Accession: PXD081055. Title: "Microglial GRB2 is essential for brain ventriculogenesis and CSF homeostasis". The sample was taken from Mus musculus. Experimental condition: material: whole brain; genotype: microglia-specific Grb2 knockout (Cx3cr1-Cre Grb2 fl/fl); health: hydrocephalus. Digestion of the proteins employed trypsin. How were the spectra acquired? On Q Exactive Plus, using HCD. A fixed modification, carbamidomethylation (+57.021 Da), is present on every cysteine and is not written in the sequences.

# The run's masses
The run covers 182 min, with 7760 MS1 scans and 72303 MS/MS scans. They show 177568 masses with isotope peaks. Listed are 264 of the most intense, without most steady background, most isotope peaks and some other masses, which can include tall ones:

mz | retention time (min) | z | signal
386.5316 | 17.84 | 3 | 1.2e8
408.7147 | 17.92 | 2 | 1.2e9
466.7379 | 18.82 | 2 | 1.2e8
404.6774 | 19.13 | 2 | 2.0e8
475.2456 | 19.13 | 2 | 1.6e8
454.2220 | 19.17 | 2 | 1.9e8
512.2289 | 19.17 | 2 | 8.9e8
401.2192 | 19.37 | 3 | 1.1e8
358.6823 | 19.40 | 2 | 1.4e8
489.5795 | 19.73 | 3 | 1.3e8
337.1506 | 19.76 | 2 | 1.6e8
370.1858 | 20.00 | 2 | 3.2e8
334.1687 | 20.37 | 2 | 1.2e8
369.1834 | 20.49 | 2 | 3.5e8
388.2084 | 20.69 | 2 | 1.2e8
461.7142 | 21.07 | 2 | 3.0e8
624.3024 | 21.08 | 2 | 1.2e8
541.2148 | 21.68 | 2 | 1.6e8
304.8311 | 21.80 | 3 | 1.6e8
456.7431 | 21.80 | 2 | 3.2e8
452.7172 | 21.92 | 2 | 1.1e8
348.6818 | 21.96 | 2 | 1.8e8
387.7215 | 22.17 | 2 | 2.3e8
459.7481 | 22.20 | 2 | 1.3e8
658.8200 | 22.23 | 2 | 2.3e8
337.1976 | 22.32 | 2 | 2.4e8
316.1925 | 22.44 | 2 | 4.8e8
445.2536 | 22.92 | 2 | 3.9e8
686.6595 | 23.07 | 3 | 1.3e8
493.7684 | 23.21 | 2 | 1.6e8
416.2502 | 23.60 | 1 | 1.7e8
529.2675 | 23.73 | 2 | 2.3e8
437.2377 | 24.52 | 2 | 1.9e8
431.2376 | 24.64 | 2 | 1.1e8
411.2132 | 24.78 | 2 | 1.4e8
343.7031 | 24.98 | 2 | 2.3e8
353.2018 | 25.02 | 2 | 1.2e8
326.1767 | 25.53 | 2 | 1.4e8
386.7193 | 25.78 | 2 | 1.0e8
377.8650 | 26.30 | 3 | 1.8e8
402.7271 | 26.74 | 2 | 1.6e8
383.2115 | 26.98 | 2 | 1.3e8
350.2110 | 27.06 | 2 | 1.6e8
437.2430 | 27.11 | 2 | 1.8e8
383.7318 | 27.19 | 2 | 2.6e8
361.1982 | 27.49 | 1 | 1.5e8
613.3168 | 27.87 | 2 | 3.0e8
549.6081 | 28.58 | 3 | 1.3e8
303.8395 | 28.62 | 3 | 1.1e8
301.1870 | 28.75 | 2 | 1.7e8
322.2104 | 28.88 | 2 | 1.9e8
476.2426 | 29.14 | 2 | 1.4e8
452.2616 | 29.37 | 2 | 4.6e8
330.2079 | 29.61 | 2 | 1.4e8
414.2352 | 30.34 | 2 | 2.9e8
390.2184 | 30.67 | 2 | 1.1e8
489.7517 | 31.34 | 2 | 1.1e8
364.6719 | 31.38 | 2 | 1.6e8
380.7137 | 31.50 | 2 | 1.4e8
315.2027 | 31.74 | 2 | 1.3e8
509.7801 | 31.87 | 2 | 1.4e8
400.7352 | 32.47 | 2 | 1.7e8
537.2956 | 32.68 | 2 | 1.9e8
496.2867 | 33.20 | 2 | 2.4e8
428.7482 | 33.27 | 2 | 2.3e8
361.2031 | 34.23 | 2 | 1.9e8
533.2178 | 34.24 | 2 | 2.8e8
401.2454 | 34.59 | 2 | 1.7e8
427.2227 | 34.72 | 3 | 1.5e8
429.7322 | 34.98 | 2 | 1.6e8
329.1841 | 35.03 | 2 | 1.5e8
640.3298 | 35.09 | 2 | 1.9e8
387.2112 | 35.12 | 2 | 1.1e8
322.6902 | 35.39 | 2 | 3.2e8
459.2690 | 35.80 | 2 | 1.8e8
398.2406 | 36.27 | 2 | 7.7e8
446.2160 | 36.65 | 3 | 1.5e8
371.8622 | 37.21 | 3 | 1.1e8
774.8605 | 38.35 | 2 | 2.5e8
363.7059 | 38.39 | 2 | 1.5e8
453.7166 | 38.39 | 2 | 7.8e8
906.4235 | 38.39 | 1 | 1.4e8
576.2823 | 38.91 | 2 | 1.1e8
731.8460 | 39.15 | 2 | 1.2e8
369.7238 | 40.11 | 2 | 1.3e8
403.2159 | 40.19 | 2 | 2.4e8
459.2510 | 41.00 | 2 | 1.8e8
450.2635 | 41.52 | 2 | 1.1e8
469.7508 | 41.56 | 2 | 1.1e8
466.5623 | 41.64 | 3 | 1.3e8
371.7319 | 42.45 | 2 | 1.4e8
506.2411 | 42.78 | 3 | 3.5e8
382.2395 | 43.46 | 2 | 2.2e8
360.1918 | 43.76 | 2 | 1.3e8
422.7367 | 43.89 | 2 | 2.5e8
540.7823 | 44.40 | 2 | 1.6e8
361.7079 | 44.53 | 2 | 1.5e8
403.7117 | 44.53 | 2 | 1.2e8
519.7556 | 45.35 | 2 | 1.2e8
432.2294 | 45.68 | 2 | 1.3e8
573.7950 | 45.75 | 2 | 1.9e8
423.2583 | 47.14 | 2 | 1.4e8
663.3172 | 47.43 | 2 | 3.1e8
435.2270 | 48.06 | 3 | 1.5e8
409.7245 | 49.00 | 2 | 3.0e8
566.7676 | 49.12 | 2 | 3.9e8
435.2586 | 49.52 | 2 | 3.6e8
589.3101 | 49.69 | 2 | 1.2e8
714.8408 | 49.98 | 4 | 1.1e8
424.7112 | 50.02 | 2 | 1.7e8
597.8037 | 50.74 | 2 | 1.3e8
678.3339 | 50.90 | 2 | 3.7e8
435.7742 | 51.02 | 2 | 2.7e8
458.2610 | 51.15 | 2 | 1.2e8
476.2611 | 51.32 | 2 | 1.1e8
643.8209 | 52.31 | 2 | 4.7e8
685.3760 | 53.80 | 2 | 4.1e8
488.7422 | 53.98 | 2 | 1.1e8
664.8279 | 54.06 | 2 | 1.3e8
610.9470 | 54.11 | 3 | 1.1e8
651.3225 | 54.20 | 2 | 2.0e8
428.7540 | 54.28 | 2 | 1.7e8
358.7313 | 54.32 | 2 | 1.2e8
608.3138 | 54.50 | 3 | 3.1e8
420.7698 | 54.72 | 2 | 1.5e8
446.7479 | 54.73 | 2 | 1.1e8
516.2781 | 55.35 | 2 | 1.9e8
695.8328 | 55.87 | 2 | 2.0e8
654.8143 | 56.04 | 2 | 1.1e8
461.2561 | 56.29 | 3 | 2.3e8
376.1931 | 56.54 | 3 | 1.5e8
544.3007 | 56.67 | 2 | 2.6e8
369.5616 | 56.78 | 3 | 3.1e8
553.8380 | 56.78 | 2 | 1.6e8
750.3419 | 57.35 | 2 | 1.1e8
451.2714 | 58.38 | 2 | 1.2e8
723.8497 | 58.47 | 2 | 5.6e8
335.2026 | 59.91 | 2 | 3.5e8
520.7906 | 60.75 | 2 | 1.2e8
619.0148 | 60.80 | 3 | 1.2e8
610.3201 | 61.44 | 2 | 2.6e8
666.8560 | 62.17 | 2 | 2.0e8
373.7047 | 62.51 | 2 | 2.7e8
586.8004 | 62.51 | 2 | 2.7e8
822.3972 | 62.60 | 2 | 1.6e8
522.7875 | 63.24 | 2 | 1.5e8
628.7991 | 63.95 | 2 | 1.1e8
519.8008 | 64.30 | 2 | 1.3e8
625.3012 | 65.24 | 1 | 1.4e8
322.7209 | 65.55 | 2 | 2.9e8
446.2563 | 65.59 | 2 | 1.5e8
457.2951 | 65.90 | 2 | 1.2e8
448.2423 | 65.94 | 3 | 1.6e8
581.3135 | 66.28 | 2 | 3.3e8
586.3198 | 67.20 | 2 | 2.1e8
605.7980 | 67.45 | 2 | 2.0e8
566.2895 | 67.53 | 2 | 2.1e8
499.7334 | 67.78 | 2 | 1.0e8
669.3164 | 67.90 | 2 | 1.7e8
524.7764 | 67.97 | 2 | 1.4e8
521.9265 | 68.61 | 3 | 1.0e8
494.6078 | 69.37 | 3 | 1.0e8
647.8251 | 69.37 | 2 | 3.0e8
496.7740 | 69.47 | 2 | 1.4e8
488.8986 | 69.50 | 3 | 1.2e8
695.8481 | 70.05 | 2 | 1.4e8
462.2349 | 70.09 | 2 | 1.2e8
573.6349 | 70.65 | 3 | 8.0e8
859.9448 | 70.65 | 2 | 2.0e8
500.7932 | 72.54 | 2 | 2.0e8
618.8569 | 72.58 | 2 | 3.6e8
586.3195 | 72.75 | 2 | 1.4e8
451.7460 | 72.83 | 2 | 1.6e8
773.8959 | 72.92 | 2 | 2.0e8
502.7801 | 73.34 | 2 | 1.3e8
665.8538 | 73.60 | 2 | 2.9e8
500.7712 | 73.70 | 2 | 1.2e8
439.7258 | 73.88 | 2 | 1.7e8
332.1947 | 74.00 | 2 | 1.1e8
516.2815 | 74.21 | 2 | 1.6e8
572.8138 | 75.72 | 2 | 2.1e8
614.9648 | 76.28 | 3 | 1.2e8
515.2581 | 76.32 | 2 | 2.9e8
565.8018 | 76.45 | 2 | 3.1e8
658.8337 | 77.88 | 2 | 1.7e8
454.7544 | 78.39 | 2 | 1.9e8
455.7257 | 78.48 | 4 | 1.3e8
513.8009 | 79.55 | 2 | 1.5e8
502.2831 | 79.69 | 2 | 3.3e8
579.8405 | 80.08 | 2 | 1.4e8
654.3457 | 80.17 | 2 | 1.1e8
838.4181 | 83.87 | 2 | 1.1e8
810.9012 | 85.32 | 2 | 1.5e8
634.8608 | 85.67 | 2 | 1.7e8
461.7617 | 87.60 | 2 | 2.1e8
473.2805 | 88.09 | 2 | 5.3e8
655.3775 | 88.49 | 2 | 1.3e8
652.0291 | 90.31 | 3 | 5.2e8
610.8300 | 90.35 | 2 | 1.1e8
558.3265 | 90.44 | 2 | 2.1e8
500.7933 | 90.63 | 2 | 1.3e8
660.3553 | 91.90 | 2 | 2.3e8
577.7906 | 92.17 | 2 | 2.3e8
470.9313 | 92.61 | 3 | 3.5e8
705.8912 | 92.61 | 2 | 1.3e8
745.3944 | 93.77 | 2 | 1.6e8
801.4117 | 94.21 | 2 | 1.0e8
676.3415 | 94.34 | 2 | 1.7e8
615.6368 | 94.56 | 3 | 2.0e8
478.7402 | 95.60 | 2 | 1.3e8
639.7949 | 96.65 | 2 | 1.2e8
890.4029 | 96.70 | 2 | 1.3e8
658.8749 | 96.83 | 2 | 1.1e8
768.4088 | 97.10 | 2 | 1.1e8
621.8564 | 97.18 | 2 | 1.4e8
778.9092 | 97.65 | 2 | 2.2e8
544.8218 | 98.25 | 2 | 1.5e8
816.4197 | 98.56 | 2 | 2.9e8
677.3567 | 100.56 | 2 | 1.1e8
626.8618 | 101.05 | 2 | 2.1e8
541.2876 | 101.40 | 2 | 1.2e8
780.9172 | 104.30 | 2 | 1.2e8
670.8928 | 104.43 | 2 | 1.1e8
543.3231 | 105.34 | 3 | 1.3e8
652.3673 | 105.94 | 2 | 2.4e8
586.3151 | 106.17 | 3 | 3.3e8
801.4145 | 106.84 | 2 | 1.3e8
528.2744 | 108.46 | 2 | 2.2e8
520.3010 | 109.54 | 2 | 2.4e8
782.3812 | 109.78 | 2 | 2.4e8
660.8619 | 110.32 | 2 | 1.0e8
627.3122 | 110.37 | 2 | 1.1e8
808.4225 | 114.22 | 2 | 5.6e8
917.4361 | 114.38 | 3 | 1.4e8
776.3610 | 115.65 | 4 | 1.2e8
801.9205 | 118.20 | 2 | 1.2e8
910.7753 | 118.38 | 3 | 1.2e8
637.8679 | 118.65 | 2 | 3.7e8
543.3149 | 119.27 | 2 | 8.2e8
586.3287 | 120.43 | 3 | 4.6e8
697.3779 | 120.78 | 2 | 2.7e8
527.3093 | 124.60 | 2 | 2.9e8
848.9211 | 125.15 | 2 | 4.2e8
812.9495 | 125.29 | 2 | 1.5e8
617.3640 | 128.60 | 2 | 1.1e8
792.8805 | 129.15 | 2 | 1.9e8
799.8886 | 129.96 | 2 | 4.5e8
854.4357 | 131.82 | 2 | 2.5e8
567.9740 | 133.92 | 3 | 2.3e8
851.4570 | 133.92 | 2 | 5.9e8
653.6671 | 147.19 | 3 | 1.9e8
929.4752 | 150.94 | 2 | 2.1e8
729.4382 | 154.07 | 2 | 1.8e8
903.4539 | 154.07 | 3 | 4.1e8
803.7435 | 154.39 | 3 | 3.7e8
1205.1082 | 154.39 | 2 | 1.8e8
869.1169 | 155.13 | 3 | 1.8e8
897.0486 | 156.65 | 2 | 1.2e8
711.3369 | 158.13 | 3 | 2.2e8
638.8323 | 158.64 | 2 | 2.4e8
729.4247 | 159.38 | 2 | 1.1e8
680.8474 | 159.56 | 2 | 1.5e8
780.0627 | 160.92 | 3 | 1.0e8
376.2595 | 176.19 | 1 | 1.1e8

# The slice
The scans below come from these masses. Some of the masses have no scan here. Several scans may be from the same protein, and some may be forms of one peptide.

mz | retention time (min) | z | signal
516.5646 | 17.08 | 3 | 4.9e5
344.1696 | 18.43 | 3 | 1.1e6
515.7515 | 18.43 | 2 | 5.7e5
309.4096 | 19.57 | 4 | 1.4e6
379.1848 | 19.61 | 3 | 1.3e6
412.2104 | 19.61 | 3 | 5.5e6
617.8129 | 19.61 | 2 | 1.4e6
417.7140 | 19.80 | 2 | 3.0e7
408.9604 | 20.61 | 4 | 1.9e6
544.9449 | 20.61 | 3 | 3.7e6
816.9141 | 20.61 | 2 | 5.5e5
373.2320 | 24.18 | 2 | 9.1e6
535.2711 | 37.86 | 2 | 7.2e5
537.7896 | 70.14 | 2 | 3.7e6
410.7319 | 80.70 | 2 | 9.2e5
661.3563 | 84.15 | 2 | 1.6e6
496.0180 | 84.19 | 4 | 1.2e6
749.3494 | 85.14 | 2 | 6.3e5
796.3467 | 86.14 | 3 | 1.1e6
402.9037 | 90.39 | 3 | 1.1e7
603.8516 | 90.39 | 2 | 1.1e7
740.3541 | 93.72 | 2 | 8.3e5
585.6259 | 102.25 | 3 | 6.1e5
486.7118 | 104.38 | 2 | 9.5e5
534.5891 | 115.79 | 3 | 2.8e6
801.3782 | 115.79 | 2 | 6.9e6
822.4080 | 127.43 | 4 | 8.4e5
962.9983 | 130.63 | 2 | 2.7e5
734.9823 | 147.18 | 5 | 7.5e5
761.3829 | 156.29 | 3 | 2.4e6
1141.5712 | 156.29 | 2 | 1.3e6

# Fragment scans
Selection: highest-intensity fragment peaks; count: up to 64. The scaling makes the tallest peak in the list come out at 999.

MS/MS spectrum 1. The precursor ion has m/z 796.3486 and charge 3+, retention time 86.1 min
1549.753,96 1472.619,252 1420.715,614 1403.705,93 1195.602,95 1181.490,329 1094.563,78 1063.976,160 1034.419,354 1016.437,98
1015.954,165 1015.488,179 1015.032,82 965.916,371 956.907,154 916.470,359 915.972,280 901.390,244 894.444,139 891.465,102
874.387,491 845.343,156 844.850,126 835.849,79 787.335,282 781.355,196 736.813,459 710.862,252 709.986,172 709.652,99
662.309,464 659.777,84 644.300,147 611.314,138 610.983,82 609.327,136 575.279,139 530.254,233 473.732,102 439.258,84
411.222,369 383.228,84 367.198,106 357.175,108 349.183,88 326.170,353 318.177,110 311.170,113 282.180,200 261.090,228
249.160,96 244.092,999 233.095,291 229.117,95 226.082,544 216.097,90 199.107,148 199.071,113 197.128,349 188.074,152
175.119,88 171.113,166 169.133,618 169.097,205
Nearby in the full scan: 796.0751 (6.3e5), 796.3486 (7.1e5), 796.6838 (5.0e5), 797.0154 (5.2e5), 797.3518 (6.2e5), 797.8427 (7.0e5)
Annotated peaks: 175.119 [y1 +R], 349.183 [y3 +SS], 575.279 [y5 +PE], 662.309 [y6 +S], 874.387 [y8 +PD], 1034.419 [y9 +C], 1181.490 [y10 +F], 659.777 [y11(2+) +H], 1472.619 [y13 +PG], 736.813 [y13(2+)], 787.335 [y14(2+) +T], 844.850 [y15(2+) +D], 901.390 [y16(2+) +L], 965.916 [y17(2+) +E], 1063.976 [y19(2+) +PV], 709.652 [y19(3+)], 261.090 [b2 +ME], 644.300 [y6-H2O], 835.849 [y15-H2O(2+)], 956.907 [y17-H2O(2+)], 233.095 [a2], 326.170 [EPV internal], 439.258 [PVEL internal], 709.986 [y19(3+) 13C]
Possible peptides:
1. MEPVELDTPGHFCPDSPESSR - 0.99

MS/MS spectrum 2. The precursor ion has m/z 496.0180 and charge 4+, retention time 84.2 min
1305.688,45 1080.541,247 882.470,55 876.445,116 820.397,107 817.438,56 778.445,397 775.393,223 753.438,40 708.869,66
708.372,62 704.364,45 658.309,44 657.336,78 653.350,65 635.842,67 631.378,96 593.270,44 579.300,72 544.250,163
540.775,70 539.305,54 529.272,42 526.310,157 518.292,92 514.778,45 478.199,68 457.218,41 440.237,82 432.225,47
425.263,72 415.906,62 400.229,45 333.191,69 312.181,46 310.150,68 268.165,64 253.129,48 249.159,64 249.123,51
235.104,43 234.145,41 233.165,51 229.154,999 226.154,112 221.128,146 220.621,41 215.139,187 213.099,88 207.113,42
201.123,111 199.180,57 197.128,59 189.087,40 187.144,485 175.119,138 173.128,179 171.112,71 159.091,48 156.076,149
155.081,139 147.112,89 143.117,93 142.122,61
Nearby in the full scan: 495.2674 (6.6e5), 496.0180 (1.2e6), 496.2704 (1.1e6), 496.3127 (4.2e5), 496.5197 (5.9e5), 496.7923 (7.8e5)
Annotated peaks: 175.119 [y1 +R], 312.181 [y2 +H], 425.263 [y3 +I], 526.310 [y4 +T], 753.438 [y6 +NL], 1080.541 [y9 +PDD], 540.775 [y9(2+)], 1305.688 [y11 +PK], 653.350 [y11(2+)], 817.438 [y14(2+) +SLQ], 201.123 [b2 +VT], 708.372 [y12-H2O(2+)], 708.869 [y12-NH3(2+)], 173.128 [a2]
Possible peptides:
1. VTFSLQPKPDDNLTIHR - 0.99

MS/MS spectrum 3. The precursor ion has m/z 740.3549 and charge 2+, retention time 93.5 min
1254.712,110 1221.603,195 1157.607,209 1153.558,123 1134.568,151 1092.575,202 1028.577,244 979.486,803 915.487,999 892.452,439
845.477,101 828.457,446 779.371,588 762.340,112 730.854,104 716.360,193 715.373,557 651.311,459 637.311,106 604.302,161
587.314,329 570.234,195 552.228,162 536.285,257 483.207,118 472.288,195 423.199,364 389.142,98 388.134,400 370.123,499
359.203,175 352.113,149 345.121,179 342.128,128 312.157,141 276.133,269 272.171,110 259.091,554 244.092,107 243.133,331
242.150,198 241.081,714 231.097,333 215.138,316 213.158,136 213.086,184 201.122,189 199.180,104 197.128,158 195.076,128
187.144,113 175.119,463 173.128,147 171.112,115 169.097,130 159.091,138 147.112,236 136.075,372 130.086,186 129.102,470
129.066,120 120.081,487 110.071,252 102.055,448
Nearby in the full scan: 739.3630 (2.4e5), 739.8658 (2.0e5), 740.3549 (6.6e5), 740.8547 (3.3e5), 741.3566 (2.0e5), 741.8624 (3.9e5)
Annotated peaks: 175.119 [y1 +R], 423.199 [y3 +TM[Oxidation]], 536.285 [y4 +I], 651.311 [y5 +D], 779.371 [y6 +Q], 892.452 [y7 +L], 979.486 [y8 +S], 1092.575 [y9 +L], 1221.603 [y10 +E], 259.091 [b2 +EE], 388.134 [b3 +E], 359.203 [y3-CH4SO], 472.288 [y4-CH4SO], 587.314 [y5-CH4SO], 715.373 [y6-CH4SO], 762.340 [y6-NH3], 828.457 [y7-CH4SO], 915.487 [y8-CH4SO], 1028.577 [y9-CH4SO], 1157.607 [y10-CH4SO], 241.081 [b2-H2O], 370.123 [b3-H2O], 483.207 [b4-H2O], 570.234 [b5-H2O], 102.055 [a1], 231.097 [a2], 173.128 [LS-CO internal], 187.144 [IT-CO internal], 197.128 [IT-H2O internal], 201.122 [LS internal], 215.138 [IT internal], 242.150 [LQ internal], 243.133 [EL internal], 244.092 [QD internal]
Possible peptides:
1. EEELSLQDITM[Oxidation]R - 0.99

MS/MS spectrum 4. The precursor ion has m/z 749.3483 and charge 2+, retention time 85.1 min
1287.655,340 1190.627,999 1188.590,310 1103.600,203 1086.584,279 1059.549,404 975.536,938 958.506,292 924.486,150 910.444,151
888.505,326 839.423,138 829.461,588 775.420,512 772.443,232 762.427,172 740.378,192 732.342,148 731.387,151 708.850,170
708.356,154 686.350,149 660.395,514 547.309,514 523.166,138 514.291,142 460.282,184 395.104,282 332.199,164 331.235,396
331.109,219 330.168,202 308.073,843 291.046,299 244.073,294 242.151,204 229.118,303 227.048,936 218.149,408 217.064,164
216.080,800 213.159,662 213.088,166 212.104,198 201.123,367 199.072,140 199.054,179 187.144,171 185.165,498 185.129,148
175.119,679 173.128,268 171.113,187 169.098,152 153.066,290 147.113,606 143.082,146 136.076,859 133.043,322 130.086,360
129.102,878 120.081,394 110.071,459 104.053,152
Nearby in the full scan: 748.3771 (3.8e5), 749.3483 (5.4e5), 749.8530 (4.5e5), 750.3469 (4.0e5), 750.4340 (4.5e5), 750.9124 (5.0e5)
Annotated peaks: 147.113 [y1 +K], 218.149 [y2 +A], 331.235 [y3 +L], 460.282 [y4 +E], 547.309 [y5 +S], 660.395 [y6 +L], 775.420 [y7 +D], 888.505 [y8 +L], 975.536 [y9 +S], 1103.600 [y10 +Q], 1190.627 [y11 +S], 308.073 [b2 +CM[Oxidation]], 395.104 [b3 +S], 523.166 [b4 +Q], 129.102 [y1-H2O], 130.086 [y1-NH3], 201.123 [y2-NH3], 958.506 [y9-NH3], 1086.584 [y10-NH3], 331.109 [b3-CH4SO], 133.043 [a1], 330.168 [LSE internal], 104.053 [immonium M]
Possible peptides:
1. CM[Oxidation]SQSLDLSELAK - 0.99

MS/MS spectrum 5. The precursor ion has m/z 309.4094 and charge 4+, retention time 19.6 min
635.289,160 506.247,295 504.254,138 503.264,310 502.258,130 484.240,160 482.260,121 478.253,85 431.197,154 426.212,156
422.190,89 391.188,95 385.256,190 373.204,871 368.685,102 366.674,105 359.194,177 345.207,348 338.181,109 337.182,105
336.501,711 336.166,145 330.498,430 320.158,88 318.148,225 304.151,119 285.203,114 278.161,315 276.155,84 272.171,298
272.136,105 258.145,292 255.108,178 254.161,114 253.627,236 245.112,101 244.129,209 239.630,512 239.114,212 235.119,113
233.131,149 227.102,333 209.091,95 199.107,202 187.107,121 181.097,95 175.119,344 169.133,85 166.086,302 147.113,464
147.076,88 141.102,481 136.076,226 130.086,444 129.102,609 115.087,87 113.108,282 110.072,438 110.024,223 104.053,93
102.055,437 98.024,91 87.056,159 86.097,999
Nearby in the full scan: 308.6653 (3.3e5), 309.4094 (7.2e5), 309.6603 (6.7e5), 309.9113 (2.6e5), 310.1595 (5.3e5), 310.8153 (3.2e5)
Annotated peaks: 147.113 [y1 +K], 276.155 [y2 +E], 373.204 [y3 +P], 187.107 [y3(2+)], 320.158 [y5(2+) +HE], 368.685 [y6(2+) +P], 336.501 [y8(3+) +DR], 129.102 [y1-H2O], 130.086 [y1-NH3], 258.145 [y2-H2O], 484.240 [y4-H2O], 87.056 [a1], 506.247 [DRPH internal], 86.097 [immonium L/I], 102.055 [immonium E], 110.072 [immonium H]
Possible peptides:
1. NLDRPHEPEK - 0.99

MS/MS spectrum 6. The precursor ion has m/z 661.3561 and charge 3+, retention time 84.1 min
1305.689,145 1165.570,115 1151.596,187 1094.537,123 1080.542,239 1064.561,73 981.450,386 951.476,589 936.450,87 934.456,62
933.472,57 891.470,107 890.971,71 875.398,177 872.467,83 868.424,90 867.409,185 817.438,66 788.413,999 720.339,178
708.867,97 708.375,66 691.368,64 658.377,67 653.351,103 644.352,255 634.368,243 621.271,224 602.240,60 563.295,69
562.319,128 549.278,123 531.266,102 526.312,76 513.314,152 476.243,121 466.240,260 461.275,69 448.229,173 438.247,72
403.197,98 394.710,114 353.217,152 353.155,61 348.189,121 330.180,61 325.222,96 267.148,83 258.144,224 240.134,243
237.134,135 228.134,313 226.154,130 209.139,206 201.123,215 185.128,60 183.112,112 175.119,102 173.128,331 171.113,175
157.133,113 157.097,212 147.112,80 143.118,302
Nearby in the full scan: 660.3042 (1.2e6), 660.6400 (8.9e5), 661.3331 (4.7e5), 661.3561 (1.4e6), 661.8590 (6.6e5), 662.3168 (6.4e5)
Annotated peaks: 175.119 [y1 +R], 526.312 [y4 +TIH], 1080.542 [y9], 1305.689 [y11 +PK], 653.351 [y11(2+)], 817.438 [y14(2+) +SLQ], 890.971 [y15(2+) +F], 201.123 [b2 +VT], 348.189 [b3 +F], 644.352 [y11-H2O(2+)], 708.375 [y12-H2O(2+)], 708.867 [y12-NH3(2+)], 183.112 [b2-H2O], 330.180 [b3-H2O], 173.128 [a2], 891.470 [y15(2+) 13C]
Possible peptides:
1. VTFSLQPKPDDNLTIHR at M+1 - 0.90

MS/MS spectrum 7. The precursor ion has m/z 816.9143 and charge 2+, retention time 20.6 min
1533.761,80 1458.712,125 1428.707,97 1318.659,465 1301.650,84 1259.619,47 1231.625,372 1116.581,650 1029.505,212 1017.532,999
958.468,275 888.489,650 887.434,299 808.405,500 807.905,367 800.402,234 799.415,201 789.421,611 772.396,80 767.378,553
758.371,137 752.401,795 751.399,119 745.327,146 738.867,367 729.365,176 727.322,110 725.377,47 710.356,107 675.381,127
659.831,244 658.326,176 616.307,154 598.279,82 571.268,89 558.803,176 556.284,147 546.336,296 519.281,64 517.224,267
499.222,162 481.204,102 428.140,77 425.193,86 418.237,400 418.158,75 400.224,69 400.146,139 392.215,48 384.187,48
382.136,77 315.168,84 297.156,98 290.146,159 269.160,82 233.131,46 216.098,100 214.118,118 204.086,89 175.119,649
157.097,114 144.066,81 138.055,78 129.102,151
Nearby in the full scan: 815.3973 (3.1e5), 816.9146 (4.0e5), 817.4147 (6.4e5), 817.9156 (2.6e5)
Annotated peaks: 175.119 [y1 +R], 290.146 [y2 +D], 418.237 [y3 +K], 546.336 [y4 +K], 675.381 [y5 +E], 789.421 [y6 +N], 888.489 [y7 +V], 1017.532 [y8 +E], 558.803 [y9(2+) +V], 1231.625 [y10 +D], 1318.659 [y11 +S], 659.831 [y11(2+)], 710.356 [y12(2+) +T], 738.867 [y13(2+) +G], 1533.761 [y14 +G], 767.378 [y14(2+)], 157.097 [b2 +VG], 214.118 [b3 +G], 315.168 [b4 +T], 517.224 [b6 +SD], 1458.712 [b14], 772.396 [y6-NH3], 758.371 [y14-H2O(2+)], 297.156 [b4-H2O], 384.187 [b5-H2O], 598.279 [b7-H2O], 727.322 [b8-H2O], 129.102 [a2], 807.905 [precursor-H2O(2+)], 808.405 [precursor-NH3(2+)], 216.098 [GGT internal]
Possible peptides:
1. VGGTSDVEVNEKKDR - 0.99

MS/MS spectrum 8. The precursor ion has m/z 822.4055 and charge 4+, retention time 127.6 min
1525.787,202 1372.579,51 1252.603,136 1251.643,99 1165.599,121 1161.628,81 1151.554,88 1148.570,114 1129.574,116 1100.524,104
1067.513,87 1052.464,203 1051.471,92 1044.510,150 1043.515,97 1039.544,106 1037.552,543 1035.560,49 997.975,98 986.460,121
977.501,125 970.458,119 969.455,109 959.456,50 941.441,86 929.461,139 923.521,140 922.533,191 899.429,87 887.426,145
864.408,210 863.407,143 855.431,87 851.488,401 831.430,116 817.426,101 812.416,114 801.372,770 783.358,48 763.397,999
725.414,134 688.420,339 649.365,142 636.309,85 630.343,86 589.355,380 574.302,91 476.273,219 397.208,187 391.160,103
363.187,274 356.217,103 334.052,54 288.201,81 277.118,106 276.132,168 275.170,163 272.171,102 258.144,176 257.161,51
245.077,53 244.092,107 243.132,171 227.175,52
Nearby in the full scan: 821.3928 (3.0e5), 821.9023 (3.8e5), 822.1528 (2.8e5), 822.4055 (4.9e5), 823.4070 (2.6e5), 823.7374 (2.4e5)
Annotated peaks: 363.187 [y3 +SEK], 476.273 [y4 +L], 589.355 [y5 +L], 688.420 [y6 +V], 851.488 [y7 +Y], 922.533 [y8 +A], 1037.552 [y9 +D], 1165.599 [y10 +Q], 801.372 [y13(2+) +CEF], 929.461 [y15(2+) +QK], 258.144 [y2-H2O], 1148.570 [y10-NH3], 574.302 [y10-H2O(2+)], 391.160 [FQD internal]
Possible peptides:
1. GYISPYFIN[Deamidated]TSKGQKCEFQDAYVLLSEK - 0.55
2. GYISPYFINTSKGQKCEFQDAYVLLSEK at M+1 - 0.10
3. GYISPYFINTSKGQ[Deamidated]KCEFQDAYVLLSEK - 0.05

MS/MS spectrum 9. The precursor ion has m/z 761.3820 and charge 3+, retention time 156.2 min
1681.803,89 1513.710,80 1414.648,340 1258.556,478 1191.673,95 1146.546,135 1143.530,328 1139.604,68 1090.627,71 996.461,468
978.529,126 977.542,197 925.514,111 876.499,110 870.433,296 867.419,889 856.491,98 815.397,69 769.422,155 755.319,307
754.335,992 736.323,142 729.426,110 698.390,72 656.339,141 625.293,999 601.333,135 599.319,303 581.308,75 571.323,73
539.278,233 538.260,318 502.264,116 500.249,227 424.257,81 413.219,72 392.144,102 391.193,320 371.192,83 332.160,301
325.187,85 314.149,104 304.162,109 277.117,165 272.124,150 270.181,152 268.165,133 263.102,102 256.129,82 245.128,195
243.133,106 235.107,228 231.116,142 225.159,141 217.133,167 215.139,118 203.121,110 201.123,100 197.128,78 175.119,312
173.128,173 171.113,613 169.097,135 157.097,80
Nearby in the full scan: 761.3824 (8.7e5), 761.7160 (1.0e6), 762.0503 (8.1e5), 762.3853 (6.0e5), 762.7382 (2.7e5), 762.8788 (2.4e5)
Annotated peaks: 175.119 [y1 +R], 304.162 [y2 +E], 391.193 [y3 +S], 538.260 [y4 +F], 625.293 [y5 +S], 754.335 [y6 +E], 867.419 [y7 +L], 996.461 [y8 +E], 1143.530 [y9 +F], 1258.556 [y10 +D], 1414.648 [y12 +GV], 1513.710 [y13 +V], 1681.803 [y15 +PA], 171.113 [b2 +VA], 270.181 [b3 +V], 601.333 [b6 +PFS], 698.390 [b7 +P], 769.422 [b8 +A], 925.514 [b10 +VG], 1139.604 [b12 +VD], 736.323 [y6-H2O], 157.097 [VG internal], 169.097 [PA internal], 197.128 [VP internal], 215.139 [EL-CO internal], 217.133 [PF-CO internal], 235.107 [FS internal], 243.133 [EL internal], 245.128 [PF internal], 256.129 [SPA internal], 263.102 [DF internal], 268.165 [AVP internal], 272.124 [GVD internal], 277.117 [FE internal], 314.149 [PFS-H2O internal], 325.187 [PAVG internal], 332.160 [PFS internal], 371.192 [VGVD internal], 392.144 [DFE internal], 424.257 [PAVGV internal], 500.249 [PFSPA internal], 539.278 [PAVGVD internal], 599.319 [PFSPAV internal]
Possible peptides:
1. VAVPFSPAVGVDFELESFSER - 0.99

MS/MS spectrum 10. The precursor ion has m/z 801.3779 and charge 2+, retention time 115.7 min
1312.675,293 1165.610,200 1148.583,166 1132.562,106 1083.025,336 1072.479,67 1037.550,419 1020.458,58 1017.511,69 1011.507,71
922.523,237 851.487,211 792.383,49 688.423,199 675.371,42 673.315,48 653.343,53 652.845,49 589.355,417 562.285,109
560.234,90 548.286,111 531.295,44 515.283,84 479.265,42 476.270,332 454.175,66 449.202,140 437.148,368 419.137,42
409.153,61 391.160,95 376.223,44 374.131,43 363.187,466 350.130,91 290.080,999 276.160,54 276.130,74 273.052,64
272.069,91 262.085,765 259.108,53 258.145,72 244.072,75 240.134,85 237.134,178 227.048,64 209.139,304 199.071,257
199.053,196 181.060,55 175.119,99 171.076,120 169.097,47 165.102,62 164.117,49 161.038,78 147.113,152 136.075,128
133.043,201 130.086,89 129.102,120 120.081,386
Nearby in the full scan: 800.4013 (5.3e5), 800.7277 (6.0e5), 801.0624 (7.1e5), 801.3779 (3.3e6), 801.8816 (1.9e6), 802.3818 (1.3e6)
Annotated peaks: 147.113 [y1 +K], 363.187 [y3 +SE], 476.270 [y4 +L], 589.355 [y5 +L], 688.423 [y6 +V], 851.487 [y7 +Y], 922.523 [y8 +A], 1037.550 [y9 +D], 1165.610 [y10 +Q], 1312.675 [y11 +F], 290.080 [b2 +CE], 437.148 [b3 +F], 129.102 [y1-H2O], 130.086 [y1-NH3], 258.145 [y2-H2O], 1148.583 [y10-NH3], 272.069 [b2-H2O], 419.137 [b3-H2O], 133.043 [a1], 262.085 [a2], 409.153 [a3], 376.223 [YVL internal], 391.160 [FQD internal], 449.202 [DAYV internal], 120.081 [immonium F], 136.075 [immonium Y]
Possible peptides:
1. CEFQDAYVLLSEK - 0.99

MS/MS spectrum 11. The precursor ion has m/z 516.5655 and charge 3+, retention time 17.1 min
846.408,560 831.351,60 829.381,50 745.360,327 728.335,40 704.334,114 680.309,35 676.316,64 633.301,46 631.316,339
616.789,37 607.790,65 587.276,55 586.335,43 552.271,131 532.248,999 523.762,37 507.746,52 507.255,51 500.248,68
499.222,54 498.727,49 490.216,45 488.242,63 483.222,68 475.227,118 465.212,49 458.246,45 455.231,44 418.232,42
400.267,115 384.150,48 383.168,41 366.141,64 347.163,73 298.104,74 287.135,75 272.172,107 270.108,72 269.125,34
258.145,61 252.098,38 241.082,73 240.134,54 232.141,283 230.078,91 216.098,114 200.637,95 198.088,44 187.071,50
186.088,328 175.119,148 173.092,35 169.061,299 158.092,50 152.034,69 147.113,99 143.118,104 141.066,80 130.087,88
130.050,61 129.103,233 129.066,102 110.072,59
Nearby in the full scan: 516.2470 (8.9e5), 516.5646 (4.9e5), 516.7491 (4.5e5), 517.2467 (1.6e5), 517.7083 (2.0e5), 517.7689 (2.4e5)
Annotated peaks: 147.113 [y1 +K], 418.232 [y4 +AAE], 676.316 [y6 +EE], 488.242 [y9(2+) +GNK], 523.762 [y10(2+) +A], 552.271 [y11(2+) +G], 616.789 [y12(2+) +E], 187.071 [b2 +EG], 129.103 [y1-H2O], 130.087 [y1-NH3], 258.145 [y2-H2O], 607.790 [y12-H2O(2+)], 169.061 [b2-H2O], 298.104 [b3-H2O]
Possible peptides:
1. EGEEGAGNKEEAAEK - 0.99
Looks chimeric with: RTAEEEDEADPKR, 3+, precursor 515.91. Ions: 175.119 [y1], 400.267 [y3], 586.335 [y5], 587.276 [b5], 831.351 [b7]

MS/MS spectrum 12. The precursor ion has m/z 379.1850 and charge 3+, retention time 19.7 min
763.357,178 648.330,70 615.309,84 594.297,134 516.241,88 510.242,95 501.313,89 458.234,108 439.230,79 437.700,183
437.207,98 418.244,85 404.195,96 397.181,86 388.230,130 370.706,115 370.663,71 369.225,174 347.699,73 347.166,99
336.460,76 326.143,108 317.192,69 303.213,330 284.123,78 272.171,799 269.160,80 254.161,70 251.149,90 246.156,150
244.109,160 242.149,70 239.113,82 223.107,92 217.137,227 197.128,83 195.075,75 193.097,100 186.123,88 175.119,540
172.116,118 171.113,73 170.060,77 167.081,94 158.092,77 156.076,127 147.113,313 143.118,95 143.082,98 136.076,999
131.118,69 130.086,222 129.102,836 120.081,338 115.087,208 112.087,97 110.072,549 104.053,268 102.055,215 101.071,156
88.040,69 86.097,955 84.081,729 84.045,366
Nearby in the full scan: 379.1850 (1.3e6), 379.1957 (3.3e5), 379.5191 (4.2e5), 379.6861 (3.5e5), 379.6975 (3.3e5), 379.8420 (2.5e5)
Annotated peaks: 175.119 [y1 +R], 303.213 [y2 +K], 418.244 [y3 +D], 648.330 [y5 +TE], 763.357 [y6 +D], 158.092 [y1-NH3], 437.207 [y7-H2O(2+)], 437.700 [y7-NH3(2+)], 217.137 [a2], 84.045 [immonium E-H2O], 84.081 [immonium K-NH3], 86.097 [immonium L/I], 88.040 [immonium D], 101.071 [immonium Q], 102.055 [immonium E], 104.053 [immonium M], 112.087 [immonium R-NH3]
Possible peptides:
1. MLQDTEDKR - 0.99

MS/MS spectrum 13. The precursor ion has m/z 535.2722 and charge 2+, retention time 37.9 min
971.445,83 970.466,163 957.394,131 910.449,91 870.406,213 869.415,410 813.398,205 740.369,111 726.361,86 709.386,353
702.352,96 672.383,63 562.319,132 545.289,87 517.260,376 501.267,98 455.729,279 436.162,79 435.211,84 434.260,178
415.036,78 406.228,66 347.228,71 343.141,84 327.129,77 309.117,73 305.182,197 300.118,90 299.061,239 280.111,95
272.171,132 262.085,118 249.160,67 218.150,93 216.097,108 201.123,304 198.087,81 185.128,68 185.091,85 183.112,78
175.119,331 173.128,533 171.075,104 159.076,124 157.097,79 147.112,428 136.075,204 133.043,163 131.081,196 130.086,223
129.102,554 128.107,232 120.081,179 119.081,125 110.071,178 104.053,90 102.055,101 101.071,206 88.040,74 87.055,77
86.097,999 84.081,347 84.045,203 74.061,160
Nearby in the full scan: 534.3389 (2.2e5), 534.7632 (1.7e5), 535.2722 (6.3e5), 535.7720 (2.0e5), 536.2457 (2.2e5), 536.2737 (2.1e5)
Annotated peaks: 147.112 [y1 +K], 347.228 [y3 +TV], 434.260 [y4 +S], 562.319 [y5 +Q], 709.386 [y6 +F], 869.415 [y7 +C], 435.211 [y7(2+)], 970.466 [y8 +T], 201.123 [b2 +VT], 129.102 [y1-H2O], 130.086 [y1-NH3], 545.289 [y5-NH3], 183.112 [b2-H2O], 343.141 [b3-H2O], 173.128 [a2], 436.162 [CFQ internal], 74.061 [immonium T], 84.045 [immonium Q-NH3], 84.081 [immonium K-NH3], 101.071 [immonium Q], 120.081 [immonium F], 133.043 [immonium C(cam)]
Possible peptides:
1. VTCFQSTVK - 0.99

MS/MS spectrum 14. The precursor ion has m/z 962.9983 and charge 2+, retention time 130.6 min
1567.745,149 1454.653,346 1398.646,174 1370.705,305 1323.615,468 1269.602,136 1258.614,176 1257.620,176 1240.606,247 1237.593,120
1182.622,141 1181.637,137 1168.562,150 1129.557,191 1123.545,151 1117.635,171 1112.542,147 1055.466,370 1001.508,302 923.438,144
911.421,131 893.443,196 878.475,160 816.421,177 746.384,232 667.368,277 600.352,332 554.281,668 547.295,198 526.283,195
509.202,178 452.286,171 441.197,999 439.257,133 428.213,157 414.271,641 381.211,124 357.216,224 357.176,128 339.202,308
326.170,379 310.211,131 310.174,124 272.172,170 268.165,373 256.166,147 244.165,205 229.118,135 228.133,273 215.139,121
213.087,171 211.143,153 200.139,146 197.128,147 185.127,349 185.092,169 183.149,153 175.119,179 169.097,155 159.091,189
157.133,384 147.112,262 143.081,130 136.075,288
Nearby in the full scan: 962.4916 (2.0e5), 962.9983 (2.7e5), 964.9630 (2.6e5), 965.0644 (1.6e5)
Annotated peaks: 147.112 [y1 +K], 414.271 [y4 +PAV], 600.352 [y5 +W], 816.421 [y7 +TD], 1001.508 [y9 +GQ], 1129.557 [y10 +Q], 1257.620 [y11 +Q], 1370.705 [y12 +I], 213.087 [b2 +DP], 326.170 [b3 +L], 441.197 [b4 +D], 554.281 [b5 +I], 667.368 [b6 +I], 1112.542 [y10-NH3], 1240.606 [y11-NH3], 185.092 [a2], 526.283 [a5], 268.165 [PAV internal], 439.257 [PLDI internal], 159.091 [immonium W], 1258.614 [y11 13C]
Possible peptides:
1. DPLDIIQQGQTDWPAVK at M+1 - 0.99

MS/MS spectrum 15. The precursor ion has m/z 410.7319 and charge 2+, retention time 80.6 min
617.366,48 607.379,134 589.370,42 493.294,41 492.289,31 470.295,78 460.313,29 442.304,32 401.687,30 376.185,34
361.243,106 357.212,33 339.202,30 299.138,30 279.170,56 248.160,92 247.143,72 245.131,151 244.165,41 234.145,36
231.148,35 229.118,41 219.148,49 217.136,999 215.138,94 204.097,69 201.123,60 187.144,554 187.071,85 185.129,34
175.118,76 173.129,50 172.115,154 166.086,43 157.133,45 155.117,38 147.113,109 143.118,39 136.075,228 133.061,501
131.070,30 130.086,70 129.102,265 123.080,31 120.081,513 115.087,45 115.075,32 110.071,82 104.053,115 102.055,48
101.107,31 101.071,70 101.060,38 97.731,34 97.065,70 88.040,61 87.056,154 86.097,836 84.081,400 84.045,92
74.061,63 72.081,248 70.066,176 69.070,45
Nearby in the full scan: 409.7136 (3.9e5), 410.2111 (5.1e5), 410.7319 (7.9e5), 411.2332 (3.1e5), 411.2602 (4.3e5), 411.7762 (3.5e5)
Annotated peaks: no ion series assigned
Possible peptides: none found

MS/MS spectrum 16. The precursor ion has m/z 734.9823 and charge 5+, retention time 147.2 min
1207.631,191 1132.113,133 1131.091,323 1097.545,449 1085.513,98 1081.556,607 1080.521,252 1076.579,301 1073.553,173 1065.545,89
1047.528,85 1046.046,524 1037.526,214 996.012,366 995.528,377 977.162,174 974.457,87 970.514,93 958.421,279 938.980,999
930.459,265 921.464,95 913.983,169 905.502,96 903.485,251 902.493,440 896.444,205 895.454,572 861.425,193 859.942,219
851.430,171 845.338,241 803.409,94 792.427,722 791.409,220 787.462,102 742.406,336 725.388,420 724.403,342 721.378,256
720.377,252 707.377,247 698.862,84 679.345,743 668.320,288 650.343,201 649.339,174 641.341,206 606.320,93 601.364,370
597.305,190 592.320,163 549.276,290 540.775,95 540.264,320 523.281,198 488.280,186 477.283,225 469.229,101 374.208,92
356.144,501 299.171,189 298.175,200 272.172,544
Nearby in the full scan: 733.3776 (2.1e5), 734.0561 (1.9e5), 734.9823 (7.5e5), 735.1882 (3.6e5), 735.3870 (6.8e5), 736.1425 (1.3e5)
Annotated peaks: 477.283 [y4], 592.320 [y5 +D], 679.345 [y6 +S], 792.427 [y7 +I], 905.502 [y8 +I], 1076.579 [y10 +GN], 859.942 [y16(2+)], 895.454 [y17(2+) +A], 597.305 [y17(3+)], 938.980 [y18(2+) +S], 995.528 [y19(2+) +I], 1046.046 [y20(2+) +T], 1081.556 [y21(2+) +A], 721.378 [y21(3+)], 1131.091 [y22(2+) +V], 977.162 [y28(3+)], 742.406 [b7], 1097.545 [b10 +PEE], 549.276 [b10(2+)], 641.341 [b12(2+) +IA], 1065.545 [b31(3+)], 851.430 [y16-NH3(2+)], 930.459 [y18-NH3(2+)], 1037.526 [y20-NH3(2+)], 523.281 [b5-NH3], 724.403 [b7-H2O], 725.388 [b7-NH3], 1080.521 [b10-NH3], 540.264 [b10-H2O(2+)], 540.775 [b10-NH3(2+)], 298.175 [PVT internal], 356.144 [PEE internal], 469.229 [PEEI internal]
Possible peptides:
1. QSKPVTTPEEIAQ[Deamidated]VATISANGDKDIGNIISDAMKK - 0.60
2. QSKPVTTPEEIAQVATISANGDKDIGNIISDAMKK at M+1 - 0.30
The 1 Da shift has two readings: isotope or deamidation.

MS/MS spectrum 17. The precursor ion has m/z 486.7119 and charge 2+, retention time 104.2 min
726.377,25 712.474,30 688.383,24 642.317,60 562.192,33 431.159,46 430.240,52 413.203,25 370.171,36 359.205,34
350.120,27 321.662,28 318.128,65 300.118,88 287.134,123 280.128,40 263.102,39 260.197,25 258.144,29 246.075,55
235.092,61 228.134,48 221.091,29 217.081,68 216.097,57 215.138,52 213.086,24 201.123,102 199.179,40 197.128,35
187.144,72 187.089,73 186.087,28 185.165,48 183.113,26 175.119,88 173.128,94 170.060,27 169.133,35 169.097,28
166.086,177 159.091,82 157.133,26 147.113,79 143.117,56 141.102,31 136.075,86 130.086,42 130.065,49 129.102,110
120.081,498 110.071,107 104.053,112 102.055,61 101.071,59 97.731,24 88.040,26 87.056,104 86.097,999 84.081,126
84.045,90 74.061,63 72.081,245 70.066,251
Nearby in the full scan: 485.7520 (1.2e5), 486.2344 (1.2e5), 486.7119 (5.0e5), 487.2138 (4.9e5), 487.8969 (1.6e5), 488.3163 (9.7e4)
Annotated peaks: 166.086 [y1 +F], 280.128 [y2 +N], 350.120 [b3 +MMS], 263.102 [y2-NH3], 562.192 [b5-H2O], 235.092 [a2], 300.118 [SET-H2O internal], 318.128 [SET internal], 74.061 [immonium T], 84.045 [immonium E-H2O], 86.097 [immonium L/I], 87.056 [immonium N], 102.055 [immonium E], 104.053 [immonium M], 120.081 [immonium F]
Possible peptides:
1. MMSETLNF - 0.75

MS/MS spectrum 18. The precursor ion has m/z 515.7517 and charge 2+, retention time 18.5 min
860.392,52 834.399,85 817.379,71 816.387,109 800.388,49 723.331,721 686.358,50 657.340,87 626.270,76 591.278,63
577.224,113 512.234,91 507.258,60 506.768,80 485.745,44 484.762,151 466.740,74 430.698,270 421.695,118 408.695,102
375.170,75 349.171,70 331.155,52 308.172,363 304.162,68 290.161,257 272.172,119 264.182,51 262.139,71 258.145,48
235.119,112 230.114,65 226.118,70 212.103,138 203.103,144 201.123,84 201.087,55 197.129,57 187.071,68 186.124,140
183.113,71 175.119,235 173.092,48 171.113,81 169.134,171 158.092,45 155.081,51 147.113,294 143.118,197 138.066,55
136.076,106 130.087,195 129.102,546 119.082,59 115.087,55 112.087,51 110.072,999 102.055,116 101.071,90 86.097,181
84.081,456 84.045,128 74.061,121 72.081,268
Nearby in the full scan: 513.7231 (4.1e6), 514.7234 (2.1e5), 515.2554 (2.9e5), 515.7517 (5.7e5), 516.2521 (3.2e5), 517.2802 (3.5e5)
Annotated peaks: 147.113 [y1 +K], 262.139 [y2 +D], 349.171 [y3 +S], 512.234 [y4 +Y], 723.331 [y6 +PN], 860.392 [y7 +H], 430.698 [y7(2+)], 171.113 [b2 +AV], 308.172 [b3 +H], 129.102 [y1-H2O], 130.087 [y1-NH3], 421.695 [y7-H2O(2+)], 290.161 [b3-H2O], 143.118 [a2], 212.103 [PN internal], 235.119 [HP internal], 577.224 [PNYSD internal], 72.081 [immonium V], 84.081 [immonium K-NH3], 110.072 [immonium H], 136.076 [immonium Y]
Possible peptides:
1. AVHPNYSDK - 0.99

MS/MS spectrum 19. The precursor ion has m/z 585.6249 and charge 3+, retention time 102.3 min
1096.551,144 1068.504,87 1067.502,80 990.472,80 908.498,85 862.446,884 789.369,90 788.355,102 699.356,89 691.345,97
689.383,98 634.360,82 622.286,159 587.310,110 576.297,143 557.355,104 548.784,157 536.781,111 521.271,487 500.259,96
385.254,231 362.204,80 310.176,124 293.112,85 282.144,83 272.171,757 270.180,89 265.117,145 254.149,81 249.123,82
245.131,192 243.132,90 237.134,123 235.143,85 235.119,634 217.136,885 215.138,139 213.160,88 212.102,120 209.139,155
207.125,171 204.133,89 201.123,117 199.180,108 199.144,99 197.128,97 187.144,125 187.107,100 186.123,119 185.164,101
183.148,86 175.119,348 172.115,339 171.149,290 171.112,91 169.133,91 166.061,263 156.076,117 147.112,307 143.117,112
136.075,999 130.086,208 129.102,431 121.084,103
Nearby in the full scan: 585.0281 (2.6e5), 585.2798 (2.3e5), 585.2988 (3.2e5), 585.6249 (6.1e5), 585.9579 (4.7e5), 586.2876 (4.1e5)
Annotated peaks: 147.112 [y1 +K], 310.176 [y2 +Y], 521.271 [y4 +PN], 634.360 [y5 +L], 862.446 [y7 +PM], 500.259 [y8(2+) +H], 1096.551 [y9 +P], 548.784 [y9(2+)], 691.345 [y12(2+) +GLD], 245.131 [b2 +ML], 990.472 [b9], 129.102 [y1-H2O], 130.086 [y1-NH3], 217.136 [a2], 576.297 [PHPML internal], 136.075 [immonium Y]
Possible peptides:
1. MLEGLDPHPMLPNYK - 0.99

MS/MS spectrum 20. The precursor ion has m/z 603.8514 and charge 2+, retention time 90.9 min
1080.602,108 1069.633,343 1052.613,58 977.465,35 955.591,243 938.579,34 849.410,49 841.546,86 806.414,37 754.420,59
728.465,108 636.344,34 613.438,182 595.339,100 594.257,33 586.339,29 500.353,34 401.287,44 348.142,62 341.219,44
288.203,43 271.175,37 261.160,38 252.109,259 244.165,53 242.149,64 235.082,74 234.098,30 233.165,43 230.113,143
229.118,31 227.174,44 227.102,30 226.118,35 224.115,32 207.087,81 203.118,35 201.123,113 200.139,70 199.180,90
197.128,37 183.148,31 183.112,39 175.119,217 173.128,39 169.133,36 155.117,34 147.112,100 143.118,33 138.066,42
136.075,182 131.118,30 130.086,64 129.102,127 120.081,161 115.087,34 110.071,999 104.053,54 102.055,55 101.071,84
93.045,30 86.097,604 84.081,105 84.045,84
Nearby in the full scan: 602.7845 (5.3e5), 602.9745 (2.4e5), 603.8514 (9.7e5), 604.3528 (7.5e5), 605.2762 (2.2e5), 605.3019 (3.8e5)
Annotated peaks: 175.119 [y1 +R], 288.203 [y2 +I], 401.287 [y3 +I], 500.353 [y4 +V], 613.438 [y5 +L], 728.465 [y6 +D], 841.546 [y7 +L], 955.591 [y8 +N], 1069.633 [y9 +N], 252.109 [b2 +HN], 594.257 [b5 +NLD], 806.414 [b7 +LV], 271.175 [y2-NH3], 1052.613 [y9-NH3], 234.098 [b2-H2O], 235.082 [b2-NH3], 348.142 [b3-H2O], 224.115 [a2], 595.339 [precursor-NH3(2+)], 199.180 [II-CO internal], 201.123 [LD-CO internal], 227.174 [II internal], 229.118 [LD internal], 86.097 [immonium L/I], 110.071 [immonium H]
Possible peptides:
1. HNNLDLVIIR - 0.99

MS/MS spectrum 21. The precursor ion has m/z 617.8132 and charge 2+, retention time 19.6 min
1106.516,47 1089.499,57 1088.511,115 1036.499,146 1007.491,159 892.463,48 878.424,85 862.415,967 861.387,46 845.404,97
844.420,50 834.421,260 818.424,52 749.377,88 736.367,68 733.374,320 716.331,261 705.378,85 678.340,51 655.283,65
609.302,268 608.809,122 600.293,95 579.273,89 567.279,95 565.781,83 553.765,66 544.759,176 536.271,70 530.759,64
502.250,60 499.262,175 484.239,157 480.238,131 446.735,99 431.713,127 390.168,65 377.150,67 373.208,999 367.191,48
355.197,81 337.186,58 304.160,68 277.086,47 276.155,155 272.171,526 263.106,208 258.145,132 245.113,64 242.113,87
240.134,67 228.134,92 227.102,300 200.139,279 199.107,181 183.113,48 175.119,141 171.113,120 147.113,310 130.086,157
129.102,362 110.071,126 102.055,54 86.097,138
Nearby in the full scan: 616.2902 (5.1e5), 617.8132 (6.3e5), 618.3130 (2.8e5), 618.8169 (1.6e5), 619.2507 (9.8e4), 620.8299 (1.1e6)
The same neutral mass as scan 5, in a different charge state and at about the same time. The peaks in common include scan 5's y1, y2 and y3.
Annotated peaks: 147.113 [y1 +K], 276.155 [y2 +E], 373.208 [y3 +P], 502.250 [y4 +E], 736.367 [y6 +PH], 892.463 [y7 +R], 446.735 [y7(2+)], 1007.491 [y8 +D], 228.134 [b2 +NL], 499.262 [b4 +DR], 733.374 [b6 +PH], 367.191 [b6(2+)], 862.415 [b7 +E], 431.713 [b7(2+)], 480.238 [b8(2+) +P], 1088.511 [b9 +E], 544.759 [b9(2+)], 129.102 [y1-H2O], 130.086 [y1-NH3], 258.145 [y2-H2O], 355.197 [y3-H2O], 484.239 [y4-H2O], 200.139 [a2], 705.378 [a6], 834.421 [a7], 608.809 [precursor-H2O(2+)], 609.302 [precursor-NH3(2+)], 199.107 [EP-CO internal], 227.102 [EP internal], 86.097 [immonium L/I], 102.055 [immonium E], 110.071 [immonium H]
Possible peptides:
1. NLDRPHEPEK - 0.99

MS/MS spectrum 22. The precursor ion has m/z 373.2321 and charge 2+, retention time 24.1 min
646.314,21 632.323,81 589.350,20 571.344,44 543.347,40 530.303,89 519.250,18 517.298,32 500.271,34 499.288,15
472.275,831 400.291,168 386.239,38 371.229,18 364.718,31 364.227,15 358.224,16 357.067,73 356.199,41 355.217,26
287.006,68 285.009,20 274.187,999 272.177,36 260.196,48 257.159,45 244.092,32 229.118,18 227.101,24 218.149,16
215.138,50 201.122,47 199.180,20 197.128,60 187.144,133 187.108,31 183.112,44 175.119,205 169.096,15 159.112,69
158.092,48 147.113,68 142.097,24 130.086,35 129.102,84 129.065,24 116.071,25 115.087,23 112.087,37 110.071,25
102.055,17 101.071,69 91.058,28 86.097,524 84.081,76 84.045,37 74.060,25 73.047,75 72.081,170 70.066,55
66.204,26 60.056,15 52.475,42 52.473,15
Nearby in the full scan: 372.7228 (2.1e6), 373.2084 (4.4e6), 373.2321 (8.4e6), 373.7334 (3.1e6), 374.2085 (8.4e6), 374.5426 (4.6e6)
Annotated peaks: 175.119 [y1 +R], 274.187 [y2 +V], 201.122 [b2 +TV], 371.229 [b4 +GL], 472.275 [b5 +T], 571.344 [b6 +V], 158.092 [y1-NH3], 257.159 [y2-NH3], 183.112 [b2-H2O], 74.060 [a1], 543.347 [a6], 364.227 [precursor-H2O(2+)], 364.718 [precursor-NH3(2+)], 187.144 [LT-CO internal], 197.128 [LT-H2O internal], 215.138 [LT internal], 72.081 [immonium V], 86.097 [immonium L/I], 112.087 [immonium R-NH3]
Possible peptides:
1. TVGLTVR - 0.35
2. SLGLTVR - 0.15
Another sequence also explains some of the peaks.

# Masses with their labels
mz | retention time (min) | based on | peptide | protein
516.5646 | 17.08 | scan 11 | EGEEGAGNKEEAAEK | Pbdc1
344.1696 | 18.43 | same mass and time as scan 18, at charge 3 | AVHPNYSDK | Dnpep
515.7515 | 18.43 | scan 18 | AVHPNYSDK | Dnpep
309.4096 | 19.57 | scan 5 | NLDRPHEPEK | Wasf1
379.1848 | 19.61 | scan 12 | MLQDTEDKR | Wasf1 (or a close relative)
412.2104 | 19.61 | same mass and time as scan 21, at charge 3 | NLDRPHEPEK | Wasf1
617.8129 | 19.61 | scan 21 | NLDRPHEPEK | Wasf1
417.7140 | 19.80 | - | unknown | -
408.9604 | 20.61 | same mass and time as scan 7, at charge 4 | VGGTSDVEVNEKKDR | Hspd1
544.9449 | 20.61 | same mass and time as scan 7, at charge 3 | VGGTSDVEVNEKKDR | Hspd1
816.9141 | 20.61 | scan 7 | VGGTSDVEVNEKKDR | Hspd1
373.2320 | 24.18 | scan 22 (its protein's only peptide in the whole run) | TVGLTVR (only a guess) | Or55b4, if the peptide is right (rests on one peptide)
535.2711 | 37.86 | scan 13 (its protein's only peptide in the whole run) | VTCFQSTVK | Wdr41 (rests on one peptide)
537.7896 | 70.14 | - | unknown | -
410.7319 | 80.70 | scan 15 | unknown | -
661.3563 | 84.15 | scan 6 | VTFSLQPKPDDNLTIHR at M+1 | von Willebrand factor A domain-containing protein 5A (Q8BGF0)
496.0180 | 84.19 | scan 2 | VTFSLQPKPDDNLTIHR | von Willebrand factor A domain-containing protein 5A (Q8BGF0)
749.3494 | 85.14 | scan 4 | CM[Oxidation]SQSLDLSELAK | Git1
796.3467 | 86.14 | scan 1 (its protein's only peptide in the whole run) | MEPVELDTPGHFCPDSPESSR | Ankrd34a (rests on one peptide)
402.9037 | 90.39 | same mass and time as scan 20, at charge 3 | HNNLDLVIIR | Idh3b
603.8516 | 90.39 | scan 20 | HNNLDLVIIR | Idh3b
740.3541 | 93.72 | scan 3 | EEELSLQDITM[Oxidation]R | Wasf1
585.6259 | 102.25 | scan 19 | MLEGLDPHPMLPNYK | Top2b
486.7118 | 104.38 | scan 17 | MMSETLNF (uncertain) | Cpe, if the peptide is right
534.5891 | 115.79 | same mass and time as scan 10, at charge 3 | CEFQDAYVLLSEK | Hspd1
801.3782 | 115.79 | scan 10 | CEFQDAYVLLSEK | Hspd1
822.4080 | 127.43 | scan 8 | GYISPYFIN[Deamidated]TSKGQKCEFQDAYVLLSEK (uncertain) | Hspd1, if the peptide is right
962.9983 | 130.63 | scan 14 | DPLDIIQQGQTDWPAVK at M+1 | Tenm2
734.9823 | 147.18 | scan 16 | QSKPVTTPEEIAQ[Deamidated]VATISANGDKDIGNIISDAMKK (uncertain) | Hspd1
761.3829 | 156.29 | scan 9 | VAVPFSPAVGVDFELESFSER | Cpe
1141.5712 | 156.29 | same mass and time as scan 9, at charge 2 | VAVPFSPAVGVDFELESFSER | Cpe

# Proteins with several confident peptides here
- Scans 3, 5, 12 and 21: 3 peptides of Actin-binding protein WASF1 (Wasf1, Q8R5H6). These scans cover residues 87-98, 165-173 and 183-192 of its 559 residues. 1 of the peptides could also come from a close relative.
- Scans 7, 10 and 16: 3 peptides of 60 kDa heat shock protein, mitochondrial (Hspd1, P63038). These scans cover residues 158-192, 237-249 and 406-420 of its 573 residues. Scan 8 may belong here too.